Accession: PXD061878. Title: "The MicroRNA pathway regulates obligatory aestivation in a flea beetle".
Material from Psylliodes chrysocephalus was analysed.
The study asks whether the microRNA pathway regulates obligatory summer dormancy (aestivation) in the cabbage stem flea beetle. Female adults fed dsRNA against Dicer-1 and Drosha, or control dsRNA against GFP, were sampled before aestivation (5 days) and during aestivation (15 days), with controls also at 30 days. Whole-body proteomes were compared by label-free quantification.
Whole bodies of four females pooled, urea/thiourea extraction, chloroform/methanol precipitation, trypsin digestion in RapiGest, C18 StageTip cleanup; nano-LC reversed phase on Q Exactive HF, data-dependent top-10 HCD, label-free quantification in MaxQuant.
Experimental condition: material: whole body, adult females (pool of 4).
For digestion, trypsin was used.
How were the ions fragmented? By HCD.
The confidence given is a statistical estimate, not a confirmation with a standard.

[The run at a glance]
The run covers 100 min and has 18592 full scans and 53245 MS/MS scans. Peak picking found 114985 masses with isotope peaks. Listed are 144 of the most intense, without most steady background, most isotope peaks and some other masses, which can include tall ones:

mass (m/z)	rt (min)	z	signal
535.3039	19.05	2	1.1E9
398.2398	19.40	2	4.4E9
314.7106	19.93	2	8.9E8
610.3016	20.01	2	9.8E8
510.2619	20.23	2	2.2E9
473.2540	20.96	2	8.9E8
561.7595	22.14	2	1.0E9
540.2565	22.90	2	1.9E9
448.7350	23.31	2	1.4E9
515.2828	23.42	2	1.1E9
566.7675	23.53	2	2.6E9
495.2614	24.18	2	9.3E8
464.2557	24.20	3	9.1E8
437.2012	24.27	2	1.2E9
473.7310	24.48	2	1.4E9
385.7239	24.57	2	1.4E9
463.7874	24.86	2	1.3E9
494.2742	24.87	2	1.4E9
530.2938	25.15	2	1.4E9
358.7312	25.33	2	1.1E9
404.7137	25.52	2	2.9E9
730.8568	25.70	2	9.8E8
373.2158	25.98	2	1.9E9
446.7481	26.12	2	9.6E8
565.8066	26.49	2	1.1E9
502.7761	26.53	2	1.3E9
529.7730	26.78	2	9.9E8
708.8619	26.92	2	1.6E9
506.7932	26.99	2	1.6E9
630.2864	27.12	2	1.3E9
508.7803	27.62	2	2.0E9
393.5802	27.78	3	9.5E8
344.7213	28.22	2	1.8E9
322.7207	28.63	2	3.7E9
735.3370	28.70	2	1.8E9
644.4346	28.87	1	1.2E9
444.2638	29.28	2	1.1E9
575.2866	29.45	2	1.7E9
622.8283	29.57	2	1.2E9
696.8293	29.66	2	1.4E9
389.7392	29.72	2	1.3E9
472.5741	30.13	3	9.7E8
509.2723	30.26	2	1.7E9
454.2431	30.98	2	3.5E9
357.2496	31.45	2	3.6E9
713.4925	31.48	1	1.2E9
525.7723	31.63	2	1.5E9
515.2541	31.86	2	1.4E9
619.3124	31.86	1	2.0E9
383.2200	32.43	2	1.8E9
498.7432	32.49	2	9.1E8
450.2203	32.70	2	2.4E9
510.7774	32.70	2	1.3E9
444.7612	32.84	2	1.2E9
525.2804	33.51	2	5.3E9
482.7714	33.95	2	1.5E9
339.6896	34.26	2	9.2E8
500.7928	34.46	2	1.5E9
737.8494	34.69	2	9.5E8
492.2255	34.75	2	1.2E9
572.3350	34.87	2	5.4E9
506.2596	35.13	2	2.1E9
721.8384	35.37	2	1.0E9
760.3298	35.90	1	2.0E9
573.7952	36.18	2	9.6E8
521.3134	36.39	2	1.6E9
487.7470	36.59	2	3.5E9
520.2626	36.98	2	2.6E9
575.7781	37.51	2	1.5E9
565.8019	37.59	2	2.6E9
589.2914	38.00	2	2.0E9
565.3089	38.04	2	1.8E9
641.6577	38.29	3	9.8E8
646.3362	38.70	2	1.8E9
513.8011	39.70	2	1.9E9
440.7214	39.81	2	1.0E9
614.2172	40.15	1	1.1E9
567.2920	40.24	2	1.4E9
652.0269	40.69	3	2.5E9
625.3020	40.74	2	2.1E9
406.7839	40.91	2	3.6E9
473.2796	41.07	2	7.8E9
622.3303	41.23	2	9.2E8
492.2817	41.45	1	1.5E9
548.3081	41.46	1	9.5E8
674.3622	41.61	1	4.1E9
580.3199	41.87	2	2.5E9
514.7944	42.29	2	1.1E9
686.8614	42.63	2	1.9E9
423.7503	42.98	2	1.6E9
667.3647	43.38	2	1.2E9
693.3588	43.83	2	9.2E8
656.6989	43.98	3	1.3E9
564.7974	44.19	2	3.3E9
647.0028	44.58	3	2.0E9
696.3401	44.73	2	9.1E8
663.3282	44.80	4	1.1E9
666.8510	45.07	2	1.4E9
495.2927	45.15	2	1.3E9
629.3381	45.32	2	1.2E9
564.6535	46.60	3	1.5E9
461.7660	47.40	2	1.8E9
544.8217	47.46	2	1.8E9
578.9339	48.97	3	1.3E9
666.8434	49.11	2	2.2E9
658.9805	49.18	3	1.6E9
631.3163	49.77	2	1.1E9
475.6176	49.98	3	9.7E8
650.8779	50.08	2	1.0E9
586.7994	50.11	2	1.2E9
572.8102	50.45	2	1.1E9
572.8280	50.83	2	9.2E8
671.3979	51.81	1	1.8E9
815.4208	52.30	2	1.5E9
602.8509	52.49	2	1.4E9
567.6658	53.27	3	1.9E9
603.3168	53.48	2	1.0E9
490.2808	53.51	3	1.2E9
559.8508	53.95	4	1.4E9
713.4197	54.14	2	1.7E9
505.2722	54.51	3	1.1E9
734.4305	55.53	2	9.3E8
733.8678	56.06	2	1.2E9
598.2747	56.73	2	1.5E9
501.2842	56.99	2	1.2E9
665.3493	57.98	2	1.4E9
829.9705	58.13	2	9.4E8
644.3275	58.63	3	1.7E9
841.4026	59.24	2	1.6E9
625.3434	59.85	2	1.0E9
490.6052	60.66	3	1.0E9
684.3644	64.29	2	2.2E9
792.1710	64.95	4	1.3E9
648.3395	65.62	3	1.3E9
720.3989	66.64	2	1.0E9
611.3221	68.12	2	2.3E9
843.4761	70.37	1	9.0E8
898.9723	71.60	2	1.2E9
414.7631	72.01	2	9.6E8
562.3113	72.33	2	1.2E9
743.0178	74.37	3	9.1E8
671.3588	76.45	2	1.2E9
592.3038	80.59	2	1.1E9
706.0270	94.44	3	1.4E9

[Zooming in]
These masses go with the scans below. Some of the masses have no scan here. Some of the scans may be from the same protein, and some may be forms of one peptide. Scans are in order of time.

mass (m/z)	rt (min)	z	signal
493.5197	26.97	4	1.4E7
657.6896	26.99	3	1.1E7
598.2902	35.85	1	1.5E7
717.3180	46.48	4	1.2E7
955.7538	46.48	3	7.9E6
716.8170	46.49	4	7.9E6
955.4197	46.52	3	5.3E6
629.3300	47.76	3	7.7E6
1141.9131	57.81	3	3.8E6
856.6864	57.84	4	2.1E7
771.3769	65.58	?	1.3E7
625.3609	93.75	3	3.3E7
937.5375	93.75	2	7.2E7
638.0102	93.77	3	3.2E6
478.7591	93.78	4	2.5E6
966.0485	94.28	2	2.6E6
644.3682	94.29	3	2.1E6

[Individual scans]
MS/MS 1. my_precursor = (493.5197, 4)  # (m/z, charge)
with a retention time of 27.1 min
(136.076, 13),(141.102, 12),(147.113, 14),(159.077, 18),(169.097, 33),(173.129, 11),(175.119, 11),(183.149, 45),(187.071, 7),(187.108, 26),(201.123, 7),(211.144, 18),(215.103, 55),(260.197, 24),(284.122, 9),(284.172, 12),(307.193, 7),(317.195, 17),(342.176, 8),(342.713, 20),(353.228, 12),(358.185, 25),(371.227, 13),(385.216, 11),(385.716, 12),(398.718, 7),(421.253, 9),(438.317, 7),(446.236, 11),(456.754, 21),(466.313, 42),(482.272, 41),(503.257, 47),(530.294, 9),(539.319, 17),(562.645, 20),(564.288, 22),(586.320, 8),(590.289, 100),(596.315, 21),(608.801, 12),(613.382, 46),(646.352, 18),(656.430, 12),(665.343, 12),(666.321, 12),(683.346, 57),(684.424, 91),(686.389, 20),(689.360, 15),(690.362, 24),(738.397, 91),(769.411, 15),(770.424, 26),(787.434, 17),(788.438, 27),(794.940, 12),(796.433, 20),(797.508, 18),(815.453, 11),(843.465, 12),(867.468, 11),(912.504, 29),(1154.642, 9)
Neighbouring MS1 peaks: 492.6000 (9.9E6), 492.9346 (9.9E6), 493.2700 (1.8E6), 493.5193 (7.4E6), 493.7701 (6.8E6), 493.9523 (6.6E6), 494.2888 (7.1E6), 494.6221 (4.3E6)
Assignment: VDAPLPSHGGKPPTEVELK, 0.99
Matched peaks:
(136.076, 13) = none,(141.102, 12) = none,(147.113, 14) = y1,(159.077, 18) = none,(169.097, 33) = none,(173.129, 11) = none,(175.119, 11) = none,(183.149, 45) = none,(187.071, 7) = none,(187.108, 26) = a2,(201.123, 7) = none,(211.144, 18) = none,(215.103, 55) = b2,(260.197, 24) = y2,(284.122, 9) = int. DAP,(284.172, 12) = none,(307.193, 7) = none,(317.195, 17) = none,(342.176, 8) = none,(342.713, 20) = none,(353.228, 12) = none,(358.185, 25) = none,(371.227, 13) = y3-H2O,(385.216, 11) = none,(385.716, 12) = none,(398.718, 7) = none,(421.253, 9) = none,(438.317, 7) = none,(446.236, 11) = none,(456.754, 21) = y8^2,(466.313, 42) = none,(482.272, 41) = none,(503.257, 47) = none,(530.294, 9) = y15^3,(539.319, 17) = none,(562.645, 20) = y16^3,(564.288, 22) = int. PSHGGK,(586.320, 8) = y17^3,(590.289, 100) = none,(596.315, 21) = none,(608.801, 12) = none,(613.382, 46) = none,(646.352, 18) = y12^2,(656.430, 12) = none,(665.343, 12) = none,(666.321, 12) = none,(683.346, 57) = none,(684.424, 91) = none,(686.389, 20) = none,(689.360, 15) = none,(690.362, 24) = none,(738.397, 91) = y14^2,(769.411, 15) = none,(770.424, 26) = none,(787.434, 17) = none,(788.438, 27) = none,(794.940, 12) = y15^2,(796.433, 20) = none,(797.508, 18) = none,(815.453, 11) = y7,(843.465, 12) = y16^2,(867.468, 11) = none,(912.504, 29) = y8,(1154.642, 9) = y11
Probable second peptide in the scan: RPVIFALSNPTHK [z=3] - y2 284.172, b3 353.228, b4 466.313, y4 482.272, y5 596.315, b5 613.382, y6 683.346, b6 684.424, y7 796.433, b7 797.508, y8 867.468

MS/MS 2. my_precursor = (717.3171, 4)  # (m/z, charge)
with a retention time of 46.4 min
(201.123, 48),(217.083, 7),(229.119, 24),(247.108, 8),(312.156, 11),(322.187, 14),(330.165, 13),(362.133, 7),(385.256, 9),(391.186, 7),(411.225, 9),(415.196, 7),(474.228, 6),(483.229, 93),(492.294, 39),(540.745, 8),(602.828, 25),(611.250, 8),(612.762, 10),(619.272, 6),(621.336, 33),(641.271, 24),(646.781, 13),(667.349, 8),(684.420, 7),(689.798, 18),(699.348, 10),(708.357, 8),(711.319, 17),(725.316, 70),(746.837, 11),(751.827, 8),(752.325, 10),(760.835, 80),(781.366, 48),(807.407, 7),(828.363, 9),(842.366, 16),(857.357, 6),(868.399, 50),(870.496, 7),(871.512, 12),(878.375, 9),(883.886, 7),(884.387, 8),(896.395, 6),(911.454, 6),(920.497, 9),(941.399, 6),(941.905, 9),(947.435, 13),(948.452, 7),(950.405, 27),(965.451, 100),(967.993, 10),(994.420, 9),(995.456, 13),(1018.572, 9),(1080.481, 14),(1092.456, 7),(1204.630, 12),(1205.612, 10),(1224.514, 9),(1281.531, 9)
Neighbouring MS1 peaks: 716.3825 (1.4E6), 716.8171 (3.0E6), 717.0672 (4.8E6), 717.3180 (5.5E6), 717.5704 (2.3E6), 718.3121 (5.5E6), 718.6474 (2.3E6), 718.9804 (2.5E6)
Assignment: DITVC[+57.0215]HMHTEGPAAYTDPSC[+57.0215]EGIFR picked at isotope +2, 0.99
Matched peaks:
(201.123, 48) = a2,(217.083, 7) = int. TD,(229.119, 24) = b2,(247.108, 8) = none,(312.156, 11) = b3-H2O,(322.187, 14) = y2,(330.165, 13) = b3,(362.133, 7) = none,(385.256, 9) = none,(391.186, 7) = y6^2,(411.225, 9) = b4-H2O,(415.196, 7) = none,(474.228, 6) = y8-H2O^2,(483.229, 93) = y8^2,(492.294, 39) = y4,(540.745, 8) = y9^2,(602.828, 25) = none,(611.250, 8) = none,(612.762, 10) = b10^2,(619.272, 6) = int. PAAYTD,(621.336, 33) = y5,(641.271, 24) = b11^2,(646.781, 13) = none,(667.349, 8) = none,(684.420, 7) = none,(689.798, 18) = b12^2,(699.348, 10) = none,(708.357, 8) = none,(711.319, 17) = none,(725.316, 70) = b13^2,(746.837, 11) = none,(751.827, 8) = b14-H2O^2,(752.325, 10) = b14-H2O^2+i,(760.835, 80) = b14^2,(781.366, 48) = y6,(807.407, 7) = none,(828.363, 9) = none,(842.366, 16) = b15^2,(857.357, 6) = b7,(868.399, 50) = y7,(870.496, 7) = none,(871.512, 12) = none,(878.375, 9) = none,(883.886, 7) = b16-H2O^2,(884.387, 8) = b16-H2O^2+i,(896.395, 6) = none,(911.454, 6) = none,(920.497, 9) = none,(941.399, 6) = b17-H2O^2,(941.905, 9) = b17-H2O^2+i,(947.435, 13) = y8-H2O,(948.452, 7) = none,(950.405, 27) = b17^2,(965.451, 100) = y8,(967.993, 10) = none,(994.420, 9) = b8,(995.456, 13) = none,(1018.572, 9) = none,(1080.481, 14) = y9,(1092.456, 7) = none,(1204.630, 12) = none,(1205.612, 10) = none,(1224.514, 9) = b10,(1281.531, 9) = b11

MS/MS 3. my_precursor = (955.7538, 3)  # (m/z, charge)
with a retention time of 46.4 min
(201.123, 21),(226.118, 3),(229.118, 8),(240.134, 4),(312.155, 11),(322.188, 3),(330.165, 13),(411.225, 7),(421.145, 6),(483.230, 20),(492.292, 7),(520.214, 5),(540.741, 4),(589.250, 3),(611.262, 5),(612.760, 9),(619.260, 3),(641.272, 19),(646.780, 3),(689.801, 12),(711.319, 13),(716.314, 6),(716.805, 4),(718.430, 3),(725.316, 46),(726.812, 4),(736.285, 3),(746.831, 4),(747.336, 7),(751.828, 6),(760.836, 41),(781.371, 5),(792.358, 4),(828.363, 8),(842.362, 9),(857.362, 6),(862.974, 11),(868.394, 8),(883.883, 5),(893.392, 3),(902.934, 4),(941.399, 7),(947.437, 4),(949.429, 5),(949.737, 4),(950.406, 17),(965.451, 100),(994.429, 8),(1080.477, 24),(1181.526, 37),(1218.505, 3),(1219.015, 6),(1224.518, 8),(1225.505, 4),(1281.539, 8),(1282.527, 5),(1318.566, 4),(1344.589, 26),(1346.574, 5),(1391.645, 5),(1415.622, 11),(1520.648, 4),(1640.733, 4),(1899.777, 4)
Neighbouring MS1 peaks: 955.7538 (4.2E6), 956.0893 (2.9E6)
Assignment: DITVC[+57.0215]HMHTEGPAAYTDPSC[+57.0215]EGIFR picked at isotope +1, 0.99
Matched peaks:
(201.123, 21) = a2,(226.118, 3) = int. GPA,(229.118, 8) = b2,(240.134, 4) = int. PAA,(312.155, 11) = b3-H2O,(322.188, 3) = y2,(330.165, 13) = b3,(411.225, 7) = b4-H2O,(421.145, 6) = none,(483.230, 20) = y8^2,(492.292, 7) = y4,(520.214, 5) = none,(540.741, 4) = y9^2,(589.250, 3) = none,(611.262, 5) = none,(612.760, 9) = b10^2,(619.260, 3) = none,(641.272, 19) = b11^2,(646.780, 3) = none,(689.801, 12) = b12^2,(711.319, 13) = none,(716.314, 6) = b13-H2O^2,(716.805, 4) = none,(718.430, 3) = none,(725.316, 46) = b13^2,(726.812, 4) = none,(736.285, 3) = none,(746.831, 4) = none,(747.336, 7) = none,(751.828, 6) = b14-H2O^2,(760.836, 41) = b14^2,(781.371, 5) = y6,(792.358, 4) = y14^2,(828.363, 8) = none,(842.362, 9) = b15^2,(857.362, 6) = b7,(862.974, 11) = none,(868.394, 8) = y7,(883.883, 5) = b16-H2O^2,(893.392, 3) = none,(902.934, 4) = none,(941.399, 7) = b17-H2O^2,(947.437, 4) = y8-H2O,(949.429, 5) = precursor-H2O^3,(949.737, 4) = precursor-NH3^3,(950.406, 17) = b17^2,(965.451, 100) = y8,(994.429, 8) = b8,(1080.477, 24) = y9,(1181.526, 37) = y10,(1218.505, 3) = y21^2,(1219.015, 6) = y21^2+i,(1224.518, 8) = b10,(1225.505, 4) = none,(1281.539, 8) = b11,(1282.527, 5) = none,(1318.566, 4) = y23^2,(1344.589, 26) = y11,(1346.574, 5) = none,(1391.645, 5) = none,(1415.622, 11) = y12,(1520.648, 4) = b14,(1640.733, 4) = y15,(1899.777, 4) = b17

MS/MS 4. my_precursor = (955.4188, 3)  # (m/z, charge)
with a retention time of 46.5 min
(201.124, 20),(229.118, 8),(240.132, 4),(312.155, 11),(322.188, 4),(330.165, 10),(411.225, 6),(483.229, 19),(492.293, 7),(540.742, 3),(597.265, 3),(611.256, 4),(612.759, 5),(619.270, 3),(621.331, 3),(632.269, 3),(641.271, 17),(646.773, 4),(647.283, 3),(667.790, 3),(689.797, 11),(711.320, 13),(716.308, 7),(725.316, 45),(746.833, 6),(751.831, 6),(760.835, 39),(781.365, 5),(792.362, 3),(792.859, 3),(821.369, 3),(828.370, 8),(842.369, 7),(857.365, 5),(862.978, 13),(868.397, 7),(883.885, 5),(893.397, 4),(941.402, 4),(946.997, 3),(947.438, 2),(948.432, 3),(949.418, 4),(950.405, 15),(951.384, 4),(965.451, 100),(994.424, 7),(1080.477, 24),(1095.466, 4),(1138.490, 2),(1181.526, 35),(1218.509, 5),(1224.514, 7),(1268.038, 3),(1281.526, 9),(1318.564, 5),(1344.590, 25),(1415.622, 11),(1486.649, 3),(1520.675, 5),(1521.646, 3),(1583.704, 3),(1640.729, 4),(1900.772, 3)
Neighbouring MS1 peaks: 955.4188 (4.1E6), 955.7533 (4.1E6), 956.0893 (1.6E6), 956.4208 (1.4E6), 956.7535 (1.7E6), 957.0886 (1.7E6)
Assignment: DITVC[+57.0215]HMHTEGPAAYTDPSC[+57.0215]EGIFR, 0.99
Matched peaks:
(201.124, 20) = a2,(229.118, 8) = b2,(240.132, 4) = int. PAA,(312.155, 11) = b3-H2O,(322.188, 4) = y2,(330.165, 10) = b3,(411.225, 6) = b4-H2O,(483.229, 19) = y8^2,(492.293, 7) = y4,(540.742, 3) = y9^2,(597.265, 3) = none,(611.256, 4) = none,(612.759, 5) = b10^2,(619.270, 3) = int. PAAYTD,(621.331, 3) = y5,(632.269, 3) = b11-H2O^2,(641.271, 17) = b11^2,(646.773, 4) = none,(647.283, 3) = none,(667.790, 3) = none,(689.797, 11) = b12^2,(711.320, 13) = none,(716.308, 7) = b13-H2O^2,(725.316, 45) = b13^2,(746.833, 6) = none,(751.831, 6) = b14-H2O^2,(760.835, 39) = b14^2,(781.365, 5) = y6,(792.362, 3) = y14^2,(792.859, 3) = y14^2+i,(821.369, 3) = none,(828.370, 8) = none,(842.369, 7) = b15^2,(857.365, 5) = b7,(862.978, 13) = none,(868.397, 7) = y7,(883.885, 5) = b16-H2O^2,(893.397, 4) = none,(941.402, 4) = b17-H2O^2,(946.997, 3) = none,(947.438, 2) = y8-H2O,(948.432, 3) = y8-NH3,(949.418, 4) = precursor-H2O^3,(950.405, 15) = b17^2,(951.384, 4) = none,(965.451, 100) = y8,(994.424, 7) = b8,(1080.477, 24) = y9,(1095.466, 4) = b9,(1138.490, 2) = y20^2,(1181.526, 35) = y10,(1218.509, 5) = y21^2,(1224.514, 7) = b10,(1268.038, 3) = y22^2,(1281.526, 9) = b11,(1318.564, 5) = y23^2,(1344.590, 25) = y11,(1415.622, 11) = y12,(1486.649, 3) = y13,(1520.675, 5) = b14,(1521.646, 3) = none,(1583.704, 3) = y14,(1640.729, 4) = y15,(1900.772, 3) = none

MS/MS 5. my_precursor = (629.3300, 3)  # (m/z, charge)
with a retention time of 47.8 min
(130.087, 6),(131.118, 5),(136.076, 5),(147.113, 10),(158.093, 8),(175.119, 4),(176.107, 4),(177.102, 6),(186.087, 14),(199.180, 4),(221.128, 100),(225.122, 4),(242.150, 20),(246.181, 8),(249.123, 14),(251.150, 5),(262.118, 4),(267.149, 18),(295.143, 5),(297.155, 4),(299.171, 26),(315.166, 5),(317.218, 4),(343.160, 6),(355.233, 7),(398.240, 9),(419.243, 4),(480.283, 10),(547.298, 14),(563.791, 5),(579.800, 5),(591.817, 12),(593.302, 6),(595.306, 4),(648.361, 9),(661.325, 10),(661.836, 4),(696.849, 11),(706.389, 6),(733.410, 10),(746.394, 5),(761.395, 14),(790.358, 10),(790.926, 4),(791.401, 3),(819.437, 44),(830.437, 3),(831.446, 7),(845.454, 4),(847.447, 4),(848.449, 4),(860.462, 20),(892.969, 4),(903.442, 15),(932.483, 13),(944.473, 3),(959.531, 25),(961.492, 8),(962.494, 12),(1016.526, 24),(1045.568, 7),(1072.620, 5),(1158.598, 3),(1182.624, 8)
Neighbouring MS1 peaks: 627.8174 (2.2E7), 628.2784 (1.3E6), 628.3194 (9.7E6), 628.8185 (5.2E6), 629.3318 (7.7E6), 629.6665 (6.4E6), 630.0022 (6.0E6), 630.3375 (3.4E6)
Assignment: TFGDGIIHISHIDYAVK, 0.99
Matched peaks:
(130.087, 6) = y1-NH3,(131.118, 5) = none,(136.076, 5) = Imm-Y,(147.113, 10) = y1,(158.093, 8) = none,(175.119, 4) = none,(176.107, 4) = none,(177.102, 6) = none,(186.087, 14) = none,(199.180, 4) = none,(221.128, 100) = a2,(225.122, 4) = none,(242.150, 20) = none,(246.181, 8) = y2,(249.123, 14) = b2,(251.150, 5) = int. IH,(262.118, 4) = none,(267.149, 18) = none,(295.143, 5) = none,(297.155, 4) = none,(299.171, 26) = none,(315.166, 5) = none,(317.218, 4) = y3,(343.160, 6) = int. GDGI,(355.233, 7) = none,(398.240, 9) = none,(419.243, 4) = none,(480.283, 10) = y4,(547.298, 14) = none,(563.791, 5) = none,(579.800, 5) = none,(591.817, 12) = y10^2,(593.302, 6) = none,(595.306, 4) = y5,(648.361, 9) = y11^2,(661.325, 10) = none,(661.836, 4) = none,(696.849, 11) = none,(706.389, 6) = none,(733.410, 10) = y13^2,(746.394, 5) = none,(761.395, 14) = none,(790.358, 10) = none,(790.926, 4) = y14^2,(791.401, 3) = none,(819.437, 44) = y15^2,(830.437, 3) = none,(831.446, 7) = none,(845.454, 4) = y7,(847.447, 4) = none,(848.449, 4) = none,(860.462, 20) = none,(892.969, 4) = y16^2,(903.442, 15) = none,(932.483, 13) = y8,(944.473, 3) = none,(959.531, 25) = none,(961.492, 8) = none,(962.494, 12) = none,(1016.526, 24) = none,(1045.568, 7) = y9,(1072.620, 5) = none,(1158.598, 3) = none,(1182.624, 8) = y10
Probable second peptide in the scan: NAIVVVDGAPFR [z=2] - y1 175.119, b2 186.087, b3 299.171, b4 398.240, y3 419.243, y5 547.298, y7 761.395, y8 860.462, y9 959.531, y10 1072.620

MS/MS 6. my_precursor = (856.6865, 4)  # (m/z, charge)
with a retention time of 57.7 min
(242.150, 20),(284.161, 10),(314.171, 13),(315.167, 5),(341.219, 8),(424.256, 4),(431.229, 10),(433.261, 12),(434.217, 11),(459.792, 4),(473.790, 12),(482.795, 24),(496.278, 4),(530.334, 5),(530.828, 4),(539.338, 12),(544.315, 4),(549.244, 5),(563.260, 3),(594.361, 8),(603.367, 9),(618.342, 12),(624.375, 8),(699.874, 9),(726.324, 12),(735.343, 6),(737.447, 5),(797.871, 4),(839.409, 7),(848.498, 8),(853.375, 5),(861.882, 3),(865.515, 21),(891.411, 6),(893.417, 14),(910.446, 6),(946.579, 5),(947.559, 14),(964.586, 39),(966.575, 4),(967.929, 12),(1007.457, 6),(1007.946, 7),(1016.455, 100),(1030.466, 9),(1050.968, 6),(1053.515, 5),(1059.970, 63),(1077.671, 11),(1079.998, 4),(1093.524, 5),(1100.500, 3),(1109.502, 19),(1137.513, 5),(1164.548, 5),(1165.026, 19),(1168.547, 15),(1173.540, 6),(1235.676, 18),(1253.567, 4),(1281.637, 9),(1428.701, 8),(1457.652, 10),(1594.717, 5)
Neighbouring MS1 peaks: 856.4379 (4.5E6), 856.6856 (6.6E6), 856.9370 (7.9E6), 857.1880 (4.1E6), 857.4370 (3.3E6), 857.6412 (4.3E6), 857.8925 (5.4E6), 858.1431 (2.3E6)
Assignment: QIVKPDIAVIQVSPPDQHGFC[+57.0215]SLGTSVDC[+57.0215]VR picked at isotope +1, 0.99
Matched peaks:
(242.150, 20) = b2,(284.161, 10) = int. VSP,(314.171, 13) = none,(315.167, 5) = int. QVS,(341.219, 8) = b3,(424.256, 4) = b8-H2O^2,(431.229, 10) = none,(433.261, 12) = b8^2,(434.217, 11) = y3,(459.792, 4) = none,(473.790, 12) = b9-H2O^2,(482.795, 24) = b9^2,(496.278, 4) = int. PDIAV,(530.334, 5) = b10-H2O^2,(530.828, 4) = b10-NH3^2,(539.338, 12) = b10^2,(544.315, 4) = none,(549.244, 5) = y4,(563.260, 3) = none,(594.361, 8) = b11-H2O^2,(603.367, 9) = b11^2,(618.342, 12) = none,(624.375, 8) = none,(699.874, 9) = none,(726.324, 12) = none,(735.343, 6) = y6,(737.447, 5) = none,(797.871, 4) = none,(839.409, 7) = none,(848.498, 8) = b8-NH3,(853.375, 5) = y15-NH3^2,(861.882, 3) = y15^2,(865.515, 21) = b8,(891.411, 6) = none,(893.417, 14) = y8,(910.446, 6) = none,(946.579, 5) = b9-H2O,(947.559, 14) = b9-NH3,(964.586, 39) = b9,(966.575, 4) = none,(967.929, 12) = y17^2,(1007.457, 6) = y18-H2O^2,(1007.946, 7) = y18-NH3^2,(1016.455, 100) = y18^2,(1030.466, 9) = none,(1050.968, 6) = y19-H2O^2,(1053.515, 5) = none,(1059.970, 63) = y19^2,(1077.671, 11) = b10,(1079.998, 4) = none,(1093.524, 5) = y10,(1100.500, 3) = y20-H2O^2,(1109.502, 19) = y20^2,(1137.513, 5) = none,(1164.548, 5) = none,(1165.026, 19) = y21-NH3^2,(1168.547, 15) = none,(1173.540, 6) = y21^2,(1235.676, 18) = none,(1253.567, 4) = y11,(1281.637, 9) = none,(1428.701, 8) = none,(1457.652, 10) = y13,(1594.717, 5) = y14

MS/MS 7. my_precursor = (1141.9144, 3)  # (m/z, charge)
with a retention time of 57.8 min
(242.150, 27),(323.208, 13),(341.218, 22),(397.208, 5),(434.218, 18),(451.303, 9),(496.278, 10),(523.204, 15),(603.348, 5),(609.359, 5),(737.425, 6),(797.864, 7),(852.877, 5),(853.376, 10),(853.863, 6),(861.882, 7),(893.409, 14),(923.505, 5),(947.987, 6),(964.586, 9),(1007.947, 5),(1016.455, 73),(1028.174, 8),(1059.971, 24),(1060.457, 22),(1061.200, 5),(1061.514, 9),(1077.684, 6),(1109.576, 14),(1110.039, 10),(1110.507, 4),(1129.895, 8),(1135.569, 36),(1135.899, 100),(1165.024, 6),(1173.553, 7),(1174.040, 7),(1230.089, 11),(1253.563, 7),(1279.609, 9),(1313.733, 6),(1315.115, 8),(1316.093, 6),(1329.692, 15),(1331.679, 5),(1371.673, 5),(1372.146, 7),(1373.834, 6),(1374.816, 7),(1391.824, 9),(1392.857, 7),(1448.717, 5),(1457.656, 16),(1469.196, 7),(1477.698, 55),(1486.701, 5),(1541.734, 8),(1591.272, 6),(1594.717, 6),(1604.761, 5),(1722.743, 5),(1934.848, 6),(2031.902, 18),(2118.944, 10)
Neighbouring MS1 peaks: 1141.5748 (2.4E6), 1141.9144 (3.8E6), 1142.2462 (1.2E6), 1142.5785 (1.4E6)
Assignment: QIVKPDIAVIQVSPPDQHGFC[+57.0215]SLGTSVDC[+57.0215]VR picked at isotope +1, 0.99
Matched peaks:
(242.150, 27) = b2,(323.208, 13) = b3-H2O,(341.218, 22) = b3,(397.208, 5) = int. PDIA,(434.218, 18) = y3,(451.303, 9) = b4-H2O,(496.278, 10) = int. PDIAV,(523.204, 15) = none,(603.348, 5) = none,(609.359, 5) = int. PDIAVI,(737.425, 6) = none,(797.864, 7) = y14^2,(852.877, 5) = y15-H2O^2,(853.376, 10) = y15-NH3^2,(853.863, 6) = none,(861.882, 7) = y15^2,(893.409, 14) = y8,(923.505, 5) = none,(947.987, 6) = none,(964.586, 9) = b9,(1007.947, 5) = y18-NH3^2,(1016.455, 73) = y18^2,(1028.174, 8) = y28^3,(1059.971, 24) = y19^2,(1060.457, 22) = none,(1061.200, 5) = y29^3,(1061.514, 9) = none,(1077.684, 6) = b10,(1109.576, 14) = none,(1110.039, 10) = none,(1110.507, 4) = none,(1129.895, 8) = none,(1135.569, 36) = precursor-H2O^3,(1135.899, 100) = precursor-NH3^3,(1165.024, 6) = y21-NH3^2,(1173.553, 7) = y21^2,(1174.040, 7) = none,(1230.089, 11) = y22^2,(1253.563, 7) = y11,(1279.609, 9) = y23^2,(1313.733, 6) = none,(1315.115, 8) = y24^2,(1316.093, 6) = none,(1329.692, 15) = none,(1331.679, 5) = none,(1371.673, 5) = y25^2,(1372.146, 7) = none,(1373.834, 6) = b13-H2O,(1374.816, 7) = b13-NH3,(1391.824, 9) = b13,(1392.857, 7) = none,(1448.717, 5) = none,(1457.656, 16) = y13,(1469.196, 7) = y27-NH3^2,(1477.698, 55) = y27^2,(1486.701, 5) = none,(1541.734, 8) = y28^2,(1591.272, 6) = y29^2,(1594.717, 6) = y14,(1604.761, 5) = none,(1722.743, 5) = y15,(1934.848, 6) = y17,(2031.902, 18) = y18,(2118.944, 10) = y19

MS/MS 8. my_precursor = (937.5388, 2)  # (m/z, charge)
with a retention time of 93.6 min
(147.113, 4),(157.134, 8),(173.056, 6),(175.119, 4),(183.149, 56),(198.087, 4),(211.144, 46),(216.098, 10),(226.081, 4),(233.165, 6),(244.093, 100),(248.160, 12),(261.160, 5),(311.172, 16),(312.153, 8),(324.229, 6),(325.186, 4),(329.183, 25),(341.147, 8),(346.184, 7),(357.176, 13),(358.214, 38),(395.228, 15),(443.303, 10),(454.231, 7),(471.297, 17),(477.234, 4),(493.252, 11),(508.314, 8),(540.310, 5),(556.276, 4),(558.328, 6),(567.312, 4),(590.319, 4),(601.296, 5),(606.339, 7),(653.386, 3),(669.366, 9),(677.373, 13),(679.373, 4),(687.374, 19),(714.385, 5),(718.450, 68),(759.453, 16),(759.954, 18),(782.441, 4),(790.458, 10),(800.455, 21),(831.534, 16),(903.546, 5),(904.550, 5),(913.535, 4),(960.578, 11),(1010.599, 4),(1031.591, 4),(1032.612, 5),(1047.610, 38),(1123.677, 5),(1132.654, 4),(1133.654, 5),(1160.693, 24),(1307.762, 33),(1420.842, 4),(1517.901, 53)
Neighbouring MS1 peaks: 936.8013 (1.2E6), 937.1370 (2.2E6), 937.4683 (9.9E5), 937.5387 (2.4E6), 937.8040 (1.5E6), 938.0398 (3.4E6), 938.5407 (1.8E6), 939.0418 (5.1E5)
Assignment: GDAIPIFLSEIPLLFTK, 0.99
Matched peaks:
(147.113, 4) = y1,(157.134, 8) = none,(173.056, 6) = b2,(175.119, 4) = none,(183.149, 56) = int. IP-CO,(198.087, 4) = none,(211.144, 46) = int. IP,(216.098, 10) = a3,(226.081, 4) = b3-H2O,(233.165, 6) = int. IF-CO,(244.093, 100) = b3,(248.160, 12) = y2,(261.160, 5) = int. IF,(311.172, 16) = none,(312.153, 8) = none,(324.229, 6) = int. IPI,(325.186, 4) = none,(329.183, 25) = a4,(341.147, 8) = none,(346.184, 7) = none,(357.176, 13) = b4,(358.214, 38) = int. PIF,(395.228, 15) = y3,(443.303, 10) = none,(454.231, 7) = b5,(471.297, 17) = int. IPIF,(477.234, 4) = int. FLSE,(493.252, 11) = none,(508.314, 8) = y4,(540.310, 5) = none,(556.276, 4) = none,(558.328, 6) = int. PIFLS,(567.312, 4) = b6,(590.319, 4) = none,(601.296, 5) = none,(606.339, 7) = none,(653.386, 3) = none,(669.366, 9) = none,(677.373, 13) = none,(679.373, 4) = none,(687.374, 19) = int. PIFLSE,(714.385, 5) = b7,(718.450, 68) = y6,(759.453, 16) = y13^2,(759.954, 18) = y13^2+i,(782.441, 4) = none,(790.458, 10) = none,(800.455, 21) = none,(831.534, 16) = y7,(903.546, 5) = none,(904.550, 5) = none,(913.535, 4) = none,(960.578, 11) = y8,(1010.599, 4) = none,(1031.591, 4) = none,(1032.612, 5) = none,(1047.610, 38) = y9,(1123.677, 5) = none,(1132.654, 4) = none,(1133.654, 5) = none,(1160.693, 24) = y10,(1307.762, 33) = y11,(1420.842, 4) = y12,(1517.901, 53) = y13
Probable second peptide in the scan: ELDEM[+15.9949]VNEATGPINFTQLLALFGNR [z=3] - y1 175.119, y3 346.184, y4 493.252, y5 606.339, y6 677.373, y7 790.458, y8 903.546, y10 1132.654

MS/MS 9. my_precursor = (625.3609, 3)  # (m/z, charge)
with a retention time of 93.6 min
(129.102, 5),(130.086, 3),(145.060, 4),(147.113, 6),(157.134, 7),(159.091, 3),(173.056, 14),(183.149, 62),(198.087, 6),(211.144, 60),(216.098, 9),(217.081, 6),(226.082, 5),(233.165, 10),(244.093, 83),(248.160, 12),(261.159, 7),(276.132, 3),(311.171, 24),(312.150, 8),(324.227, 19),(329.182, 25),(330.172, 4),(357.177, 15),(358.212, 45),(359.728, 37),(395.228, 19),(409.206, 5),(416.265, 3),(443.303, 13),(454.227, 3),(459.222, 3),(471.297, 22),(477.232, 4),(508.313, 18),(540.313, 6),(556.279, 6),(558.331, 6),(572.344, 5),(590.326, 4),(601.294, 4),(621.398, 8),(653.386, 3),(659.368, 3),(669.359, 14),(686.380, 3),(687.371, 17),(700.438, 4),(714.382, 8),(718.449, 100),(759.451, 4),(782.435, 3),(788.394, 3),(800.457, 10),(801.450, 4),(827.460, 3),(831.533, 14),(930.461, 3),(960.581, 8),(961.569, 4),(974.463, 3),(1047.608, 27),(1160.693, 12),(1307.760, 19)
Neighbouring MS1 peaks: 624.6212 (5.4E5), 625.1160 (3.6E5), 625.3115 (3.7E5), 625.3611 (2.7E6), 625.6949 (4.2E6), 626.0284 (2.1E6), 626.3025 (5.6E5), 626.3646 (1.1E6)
The same neutral mass as scan 8, at another charge and at about the same time. Shared peaks include scan 8's y4, y6, y7, y8, y9, y10, y11 and y13^2.
Assignment: GDAIPIFLSEIPLLFTK, 0.99
Matched peaks:
(129.102, 5) = y1-H2O,(130.086, 3) = y1-NH3,(145.060, 4) = a2,(147.113, 6) = y1,(157.134, 7) = none,(159.091, 3) = none,(173.056, 14) = b2,(183.149, 62) = int. IP-CO,(198.087, 6) = none,(211.144, 60) = int. IP,(216.098, 9) = a3,(217.081, 6) = int. SE,(226.082, 5) = b3-H2O,(233.165, 10) = int. IF-CO,(244.093, 83) = b3,(248.160, 12) = y2,(261.159, 7) = int. IF,(276.132, 3) = none,(311.171, 24) = none,(312.150, 8) = none,(324.227, 19) = int. IPI,(329.182, 25) = a4,(330.172, 4) = none,(357.177, 15) = b4,(358.212, 45) = int. PIF,(359.728, 37) = y6^2,(395.228, 19) = y3,(409.206, 5) = none,(416.265, 3) = none,(443.303, 13) = none,(454.227, 3) = b5,(459.222, 3) = none,(471.297, 22) = int. IPIF,(477.232, 4) = int. FLSE,(508.313, 18) = y4,(540.313, 6) = none,(556.279, 6) = none,(558.331, 6) = int. PIFLS,(572.344, 5) = int. PLLFT,(590.326, 4) = none,(601.294, 4) = none,(621.398, 8) = y5,(653.386, 3) = none,(659.368, 3) = none,(669.359, 14) = none,(686.380, 3) = none,(687.371, 17) = int. PIFLSE,(700.438, 4) = y6-H2O,(714.382, 8) = b7,(718.449, 100) = y6,(759.451, 4) = y13^2,(782.435, 3) = none,(788.394, 3) = none,(800.457, 10) = none,(801.450, 4) = none,(827.460, 3) = b8,(831.533, 14) = y7,(930.461, 3) = none,(960.581, 8) = y8,(961.569, 4) = none,(974.463, 3) = none,(1047.608, 27) = y9,(1160.693, 12) = y10,(1307.760, 19) = y11

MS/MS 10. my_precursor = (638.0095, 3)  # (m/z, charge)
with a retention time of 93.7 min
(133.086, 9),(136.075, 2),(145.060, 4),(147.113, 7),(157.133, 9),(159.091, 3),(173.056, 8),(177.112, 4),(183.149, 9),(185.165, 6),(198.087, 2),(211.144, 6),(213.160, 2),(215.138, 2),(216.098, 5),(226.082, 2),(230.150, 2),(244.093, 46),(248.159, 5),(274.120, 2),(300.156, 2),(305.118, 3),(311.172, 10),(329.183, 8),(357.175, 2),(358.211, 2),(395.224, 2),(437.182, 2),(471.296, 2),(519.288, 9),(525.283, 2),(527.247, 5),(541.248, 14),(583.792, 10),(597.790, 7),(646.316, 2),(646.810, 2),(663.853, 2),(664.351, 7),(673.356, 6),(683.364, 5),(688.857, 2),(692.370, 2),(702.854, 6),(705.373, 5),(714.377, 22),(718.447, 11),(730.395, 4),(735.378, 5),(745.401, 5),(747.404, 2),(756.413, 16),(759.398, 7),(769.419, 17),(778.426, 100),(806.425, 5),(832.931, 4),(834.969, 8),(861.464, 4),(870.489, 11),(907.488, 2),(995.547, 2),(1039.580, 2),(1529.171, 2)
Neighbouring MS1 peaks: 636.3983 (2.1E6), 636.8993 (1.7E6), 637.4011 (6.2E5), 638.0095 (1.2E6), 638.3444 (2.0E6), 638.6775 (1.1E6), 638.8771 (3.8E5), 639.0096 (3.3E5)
Relative to scan 8, the neutral mass is about 37.94 Da heavier. Shared peaks include scan 8's b2, b3, b4, b7, y1, y2, y3 and y6. Moved by the same mass, divided by the ion's charge: scan 8's y13^2 to 778.426.
Assignment: GDAIPIFLSEIPLLFTK + a calcium ion in place of two protons (+37.947 Da) (site open), 0.90
Matched peaks:
(133.086, 9) = none,(136.075, 2) = none,(145.060, 4) = a2,(147.113, 7) = y1,(157.133, 9) = none,(159.091, 3) = none,(173.056, 8) = b2,(177.112, 4) = none,(183.149, 9) = int. IP-CO,(185.165, 6) = none,(198.087, 2) = none,(211.144, 6) = int. IP,(213.160, 2) = none,(215.138, 2) = none,(216.098, 5) = a3,(226.082, 2) = b3-H2O,(230.150, 2) = y2-H2O,(244.093, 46) = b3,(248.159, 5) = y2,(274.120, 2) = none,(300.156, 2) = int. DAI,(305.118, 3) = none,(311.172, 10) = none,(329.183, 8) = a4,(357.175, 2) = b4,(358.211, 2) = int. PIF,(395.224, 2) = y3,(437.182, 2) = none,(471.296, 2) = int. IPIF,(519.288, 9) = none,(525.283, 2) = none,(527.247, 5) = none,(541.248, 14) = none,(583.792, 10) = none,(597.790, 7) = none,(646.316, 2) = none,(646.810, 2) = none,(663.853, 2) = none,(664.351, 7) = y11-H2O^2,(673.356, 6) = y11^2,(683.364, 5) = none,(688.857, 2) = none,(692.370, 2) = none,(702.854, 6) = none,(705.373, 5) = none,(714.377, 22) = b7,(718.447, 11) = y6,(730.395, 4) = none,(735.378, 5) = none,(745.401, 5) = none,(747.404, 2) = none,(756.413, 16) = none,(759.398, 7) = none,(769.419, 17) = y13-H2O^2,(778.426, 100) = y13^2,(806.425, 5) = none,(832.931, 4) = none,(834.969, 8) = y14^2,(861.464, 4) = none,(870.489, 11) = y15^2,(907.488, 2) = none,(995.547, 2) = none,(1039.580, 2) = none,(1529.171, 2) = none

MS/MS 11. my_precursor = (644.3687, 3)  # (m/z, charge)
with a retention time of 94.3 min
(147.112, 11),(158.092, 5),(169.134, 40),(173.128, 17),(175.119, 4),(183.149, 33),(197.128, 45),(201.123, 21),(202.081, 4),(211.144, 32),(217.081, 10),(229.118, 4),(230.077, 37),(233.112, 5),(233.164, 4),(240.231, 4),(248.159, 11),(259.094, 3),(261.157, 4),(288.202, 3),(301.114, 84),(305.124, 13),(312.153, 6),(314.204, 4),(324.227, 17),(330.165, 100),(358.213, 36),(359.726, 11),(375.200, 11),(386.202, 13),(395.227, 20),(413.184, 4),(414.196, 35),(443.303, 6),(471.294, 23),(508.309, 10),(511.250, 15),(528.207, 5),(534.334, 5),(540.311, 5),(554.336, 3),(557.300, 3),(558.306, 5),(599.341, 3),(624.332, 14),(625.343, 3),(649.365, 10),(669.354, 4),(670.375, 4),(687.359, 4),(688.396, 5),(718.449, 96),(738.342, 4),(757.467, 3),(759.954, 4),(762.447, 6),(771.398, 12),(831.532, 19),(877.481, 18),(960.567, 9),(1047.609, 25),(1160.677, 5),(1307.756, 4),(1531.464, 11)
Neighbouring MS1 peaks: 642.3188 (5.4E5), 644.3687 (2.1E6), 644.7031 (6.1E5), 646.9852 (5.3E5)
Against scan 8, the neutral mass is about 57.02 Da heavier. The peaks in common include that scan's y3, y4, y6, y7, y8, y9, y10 and y11. Shifted by that mass: scan 8's b2 to 230.077, b3 to 301.114, b4 to 414.196, b5 to 511.250, b6 to 624.332.
Assignment: [+57.0215]-GDAIPIFLSEIPLLFTK, 0.75
Matched peaks:
(147.112, 11) = y1,(158.092, 5) = none,(169.134, 40) = none,(173.128, 17) = int. LS-CO,(175.119, 4) = none,(183.149, 33) = int. IP-CO,(197.128, 45) = none,(201.123, 21) = int. LS,(202.081, 4) = a2,(211.144, 32) = int. IP,(217.081, 10) = int. SE,(229.118, 4) = none,(230.077, 37) = b2,(233.112, 5) = none,(233.164, 4) = int. IF-CO,(240.231, 4) = none,(248.159, 11) = y2,(259.094, 3) = none,(261.157, 4) = int. IF,(288.202, 3) = none,(301.114, 84) = b3,(305.124, 13) = none,(312.153, 6) = int. LSE-H2O,(314.204, 4) = none,(324.227, 17) = int. IPI,(330.165, 100) = int. LSE,(358.213, 36) = int. PIF,(359.726, 11) = y6^2,(375.200, 11) = none,(386.202, 13) = a4,(395.227, 20) = y3,(413.184, 4) = none,(414.196, 35) = b4,(443.303, 6) = none,(471.294, 23) = int. IPIF,(508.309, 10) = y4,(511.250, 15) = b5,(528.207, 5) = none,(534.334, 5) = none,(540.311, 5) = none,(554.336, 3) = none,(557.300, 3) = none,(558.306, 5) = none,(599.341, 3) = none,(624.332, 14) = b6,(625.343, 3) = none,(649.365, 10) = none,(669.354, 4) = none,(670.375, 4) = none,(687.359, 4) = none,(688.396, 5) = none,(718.449, 96) = y6,(738.342, 4) = none,(757.467, 3) = none,(759.954, 4) = none,(762.447, 6) = none,(771.398, 12) = b7,(831.532, 19) = y7,(877.481, 18) = none,(960.567, 9) = y8,(1047.609, 25) = y9,(1160.677, 5) = y10,(1307.756, 4) = y11,(1531.464, 11) = none

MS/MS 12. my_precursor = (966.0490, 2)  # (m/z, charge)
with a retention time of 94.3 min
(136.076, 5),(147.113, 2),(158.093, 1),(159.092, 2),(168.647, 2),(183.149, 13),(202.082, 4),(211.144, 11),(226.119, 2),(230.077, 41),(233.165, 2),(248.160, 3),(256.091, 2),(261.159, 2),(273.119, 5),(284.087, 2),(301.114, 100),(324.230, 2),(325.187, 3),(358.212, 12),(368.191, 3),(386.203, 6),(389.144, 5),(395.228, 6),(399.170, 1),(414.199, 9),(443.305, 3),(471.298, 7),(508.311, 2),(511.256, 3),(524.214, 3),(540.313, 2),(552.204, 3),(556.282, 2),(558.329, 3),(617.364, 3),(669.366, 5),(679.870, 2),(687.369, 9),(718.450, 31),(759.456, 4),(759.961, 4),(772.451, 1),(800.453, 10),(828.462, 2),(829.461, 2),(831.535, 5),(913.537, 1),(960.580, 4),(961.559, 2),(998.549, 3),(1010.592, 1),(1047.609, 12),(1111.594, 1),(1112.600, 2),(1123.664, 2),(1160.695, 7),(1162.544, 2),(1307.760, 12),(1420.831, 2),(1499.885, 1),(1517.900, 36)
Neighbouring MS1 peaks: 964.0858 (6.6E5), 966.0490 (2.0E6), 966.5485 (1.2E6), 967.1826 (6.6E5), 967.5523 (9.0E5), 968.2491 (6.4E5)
Compared with scan 8, this peptide measures about 57.02 Da heavier. Shared peaks include that scan's y7, y8, y9, y10, y11, y12, y13 and y13^2. Shifted by that mass: that scan's b2 to 230.077, b3 to 301.114, b4 to 414.199, b5 to 511.256.
Assignment: [+57.0215]-GDAIPIFLSEIPLLFTK, 0.75
Matched peaks:
(136.076, 5) = none,(147.113, 2) = y1,(158.093, 1) = none,(159.092, 2) = none,(168.647, 2) = none,(183.149, 13) = int. IP-CO,(202.082, 4) = a2,(211.144, 11) = int. IP,(226.119, 2) = none,(230.077, 41) = b2,(233.165, 2) = int. IF-CO,(248.160, 3) = y2,(256.091, 2) = none,(261.159, 2) = int. IF,(273.119, 5) = a3,(284.087, 2) = none,(301.114, 100) = b3,(324.230, 2) = int. IPI,(325.187, 3) = none,(358.212, 12) = int. PIF,(368.191, 3) = none,(386.203, 6) = a4,(389.144, 5) = none,(395.228, 6) = y3,(399.170, 1) = none,(414.199, 9) = b4,(443.305, 3) = none,(471.298, 7) = int. IPIF,(508.311, 2) = y4,(511.256, 3) = b5,(524.214, 3) = none,(540.313, 2) = none,(552.204, 3) = none,(556.282, 2) = none,(558.329, 3) = int. PIFLS,(617.364, 3) = none,(669.366, 5) = none,(679.870, 2) = none,(687.369, 9) = int. PIFLSE,(718.450, 31) = y6,(759.456, 4) = y13^2,(759.961, 4) = y13^2+i,(772.451, 1) = none,(800.453, 10) = none,(828.462, 2) = none,(829.461, 2) = none,(831.535, 5) = y7,(913.537, 1) = none,(960.580, 4) = y8,(961.559, 2) = none,(998.549, 3) = none,(1010.592, 1) = none,(1047.609, 12) = y9,(1111.594, 1) = none,(1112.600, 2) = none,(1123.664, 2) = none,(1160.695, 7) = y10,(1162.544, 2) = none,(1307.760, 12) = y11,(1420.831, 2) = y12,(1499.885, 1) = y13-H2O,(1517.900, 36) = y13

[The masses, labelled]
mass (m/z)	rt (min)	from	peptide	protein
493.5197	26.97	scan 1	VDAPLPSHGGKPPTEVELK	Acetyl-CoA hydrolase (A0A9P0CIF1)
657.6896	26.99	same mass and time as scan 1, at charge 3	VDAPLPSHGGKPPTEVELK	Acetyl-CoA hydrolase (A0A9P0CIF1)
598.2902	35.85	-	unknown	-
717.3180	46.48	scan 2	DITVC[+57.0215]HMHTEGPAAYTDPSC[+57.0215]EGIFR picked at isotope +2	Acetyl-CoA hydrolase (A0A9P0CIF1)
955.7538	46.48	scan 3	DITVC[+57.0215]HMHTEGPAAYTDPSC[+57.0215]EGIFR picked at isotope +1	Acetyl-CoA hydrolase (A0A9P0CIF1)
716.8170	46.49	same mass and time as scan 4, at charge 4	DITVC[+57.0215]HMHTEGPAAYTDPSC[+57.0215]EGIFR	Acetyl-CoA hydrolase (A0A9P0CIF1)
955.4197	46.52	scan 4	DITVC[+57.0215]HMHTEGPAAYTDPSC[+57.0215]EGIFR	Acetyl-CoA hydrolase (A0A9P0CIF1)
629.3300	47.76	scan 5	TFGDGIIHISHIDYAVK	Acetyl-CoA hydrolase (A0A9P0CIF1)
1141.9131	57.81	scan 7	QIVKPDIAVIQVSPPDQHGFC[+57.0215]SLGTSVDC[+57.0215]VR picked at isotope +1	Acetyl-CoA hydrolase (A0A9P0CIF1)
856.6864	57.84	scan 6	QIVKPDIAVIQVSPPDQHGFC[+57.0215]SLGTSVDC[+57.0215]VR picked at isotope +1	Acetyl-CoA hydrolase (A0A9P0CIF1)
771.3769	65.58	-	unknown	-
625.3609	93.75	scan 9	GDAIPIFLSEIPLLFTK	Acetyl-CoA hydrolase (A0A9P0CIF1)
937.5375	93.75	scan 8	GDAIPIFLSEIPLLFTK	Acetyl-CoA hydrolase (A0A9P0CIF1)
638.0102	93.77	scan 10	GDAIPIFLSEIPLLFTK plus a calcium ion in place of two protons (+37.947 Da), site not determined	Acetyl-CoA hydrolase (A0A9P0CIF1)
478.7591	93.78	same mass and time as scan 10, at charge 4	GDAIPIFLSEIPLLFTK with a calcium ion in place of two protons (+37.947 Da); the site is not settled	Acetyl-CoA hydrolase (A0A9P0CIF1)
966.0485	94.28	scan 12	[+57.0215]-GDAIPIFLSEIPLLFTK (uncertain)	Acetyl-CoA hydrolase (A0A9P0CIF1), if the peptide is right
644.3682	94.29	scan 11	[+57.0215]-GDAIPIFLSEIPLLFTK (uncertain)	Acetyl-CoA hydrolase (A0A9P0CIF1), if the peptide is right

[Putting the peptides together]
- Scans 1, 2, 3, 4, 5, 6, 7, 8, 9 and 10: 5 peptides of Acetyl-CoA hydrolase (PSYICH_LOCUS1176, A0A9P0CIF1). These scans cover residues 90-114, 133-180 and 200-235 of its 475 residues. Scans 11 and 12 may belong here too.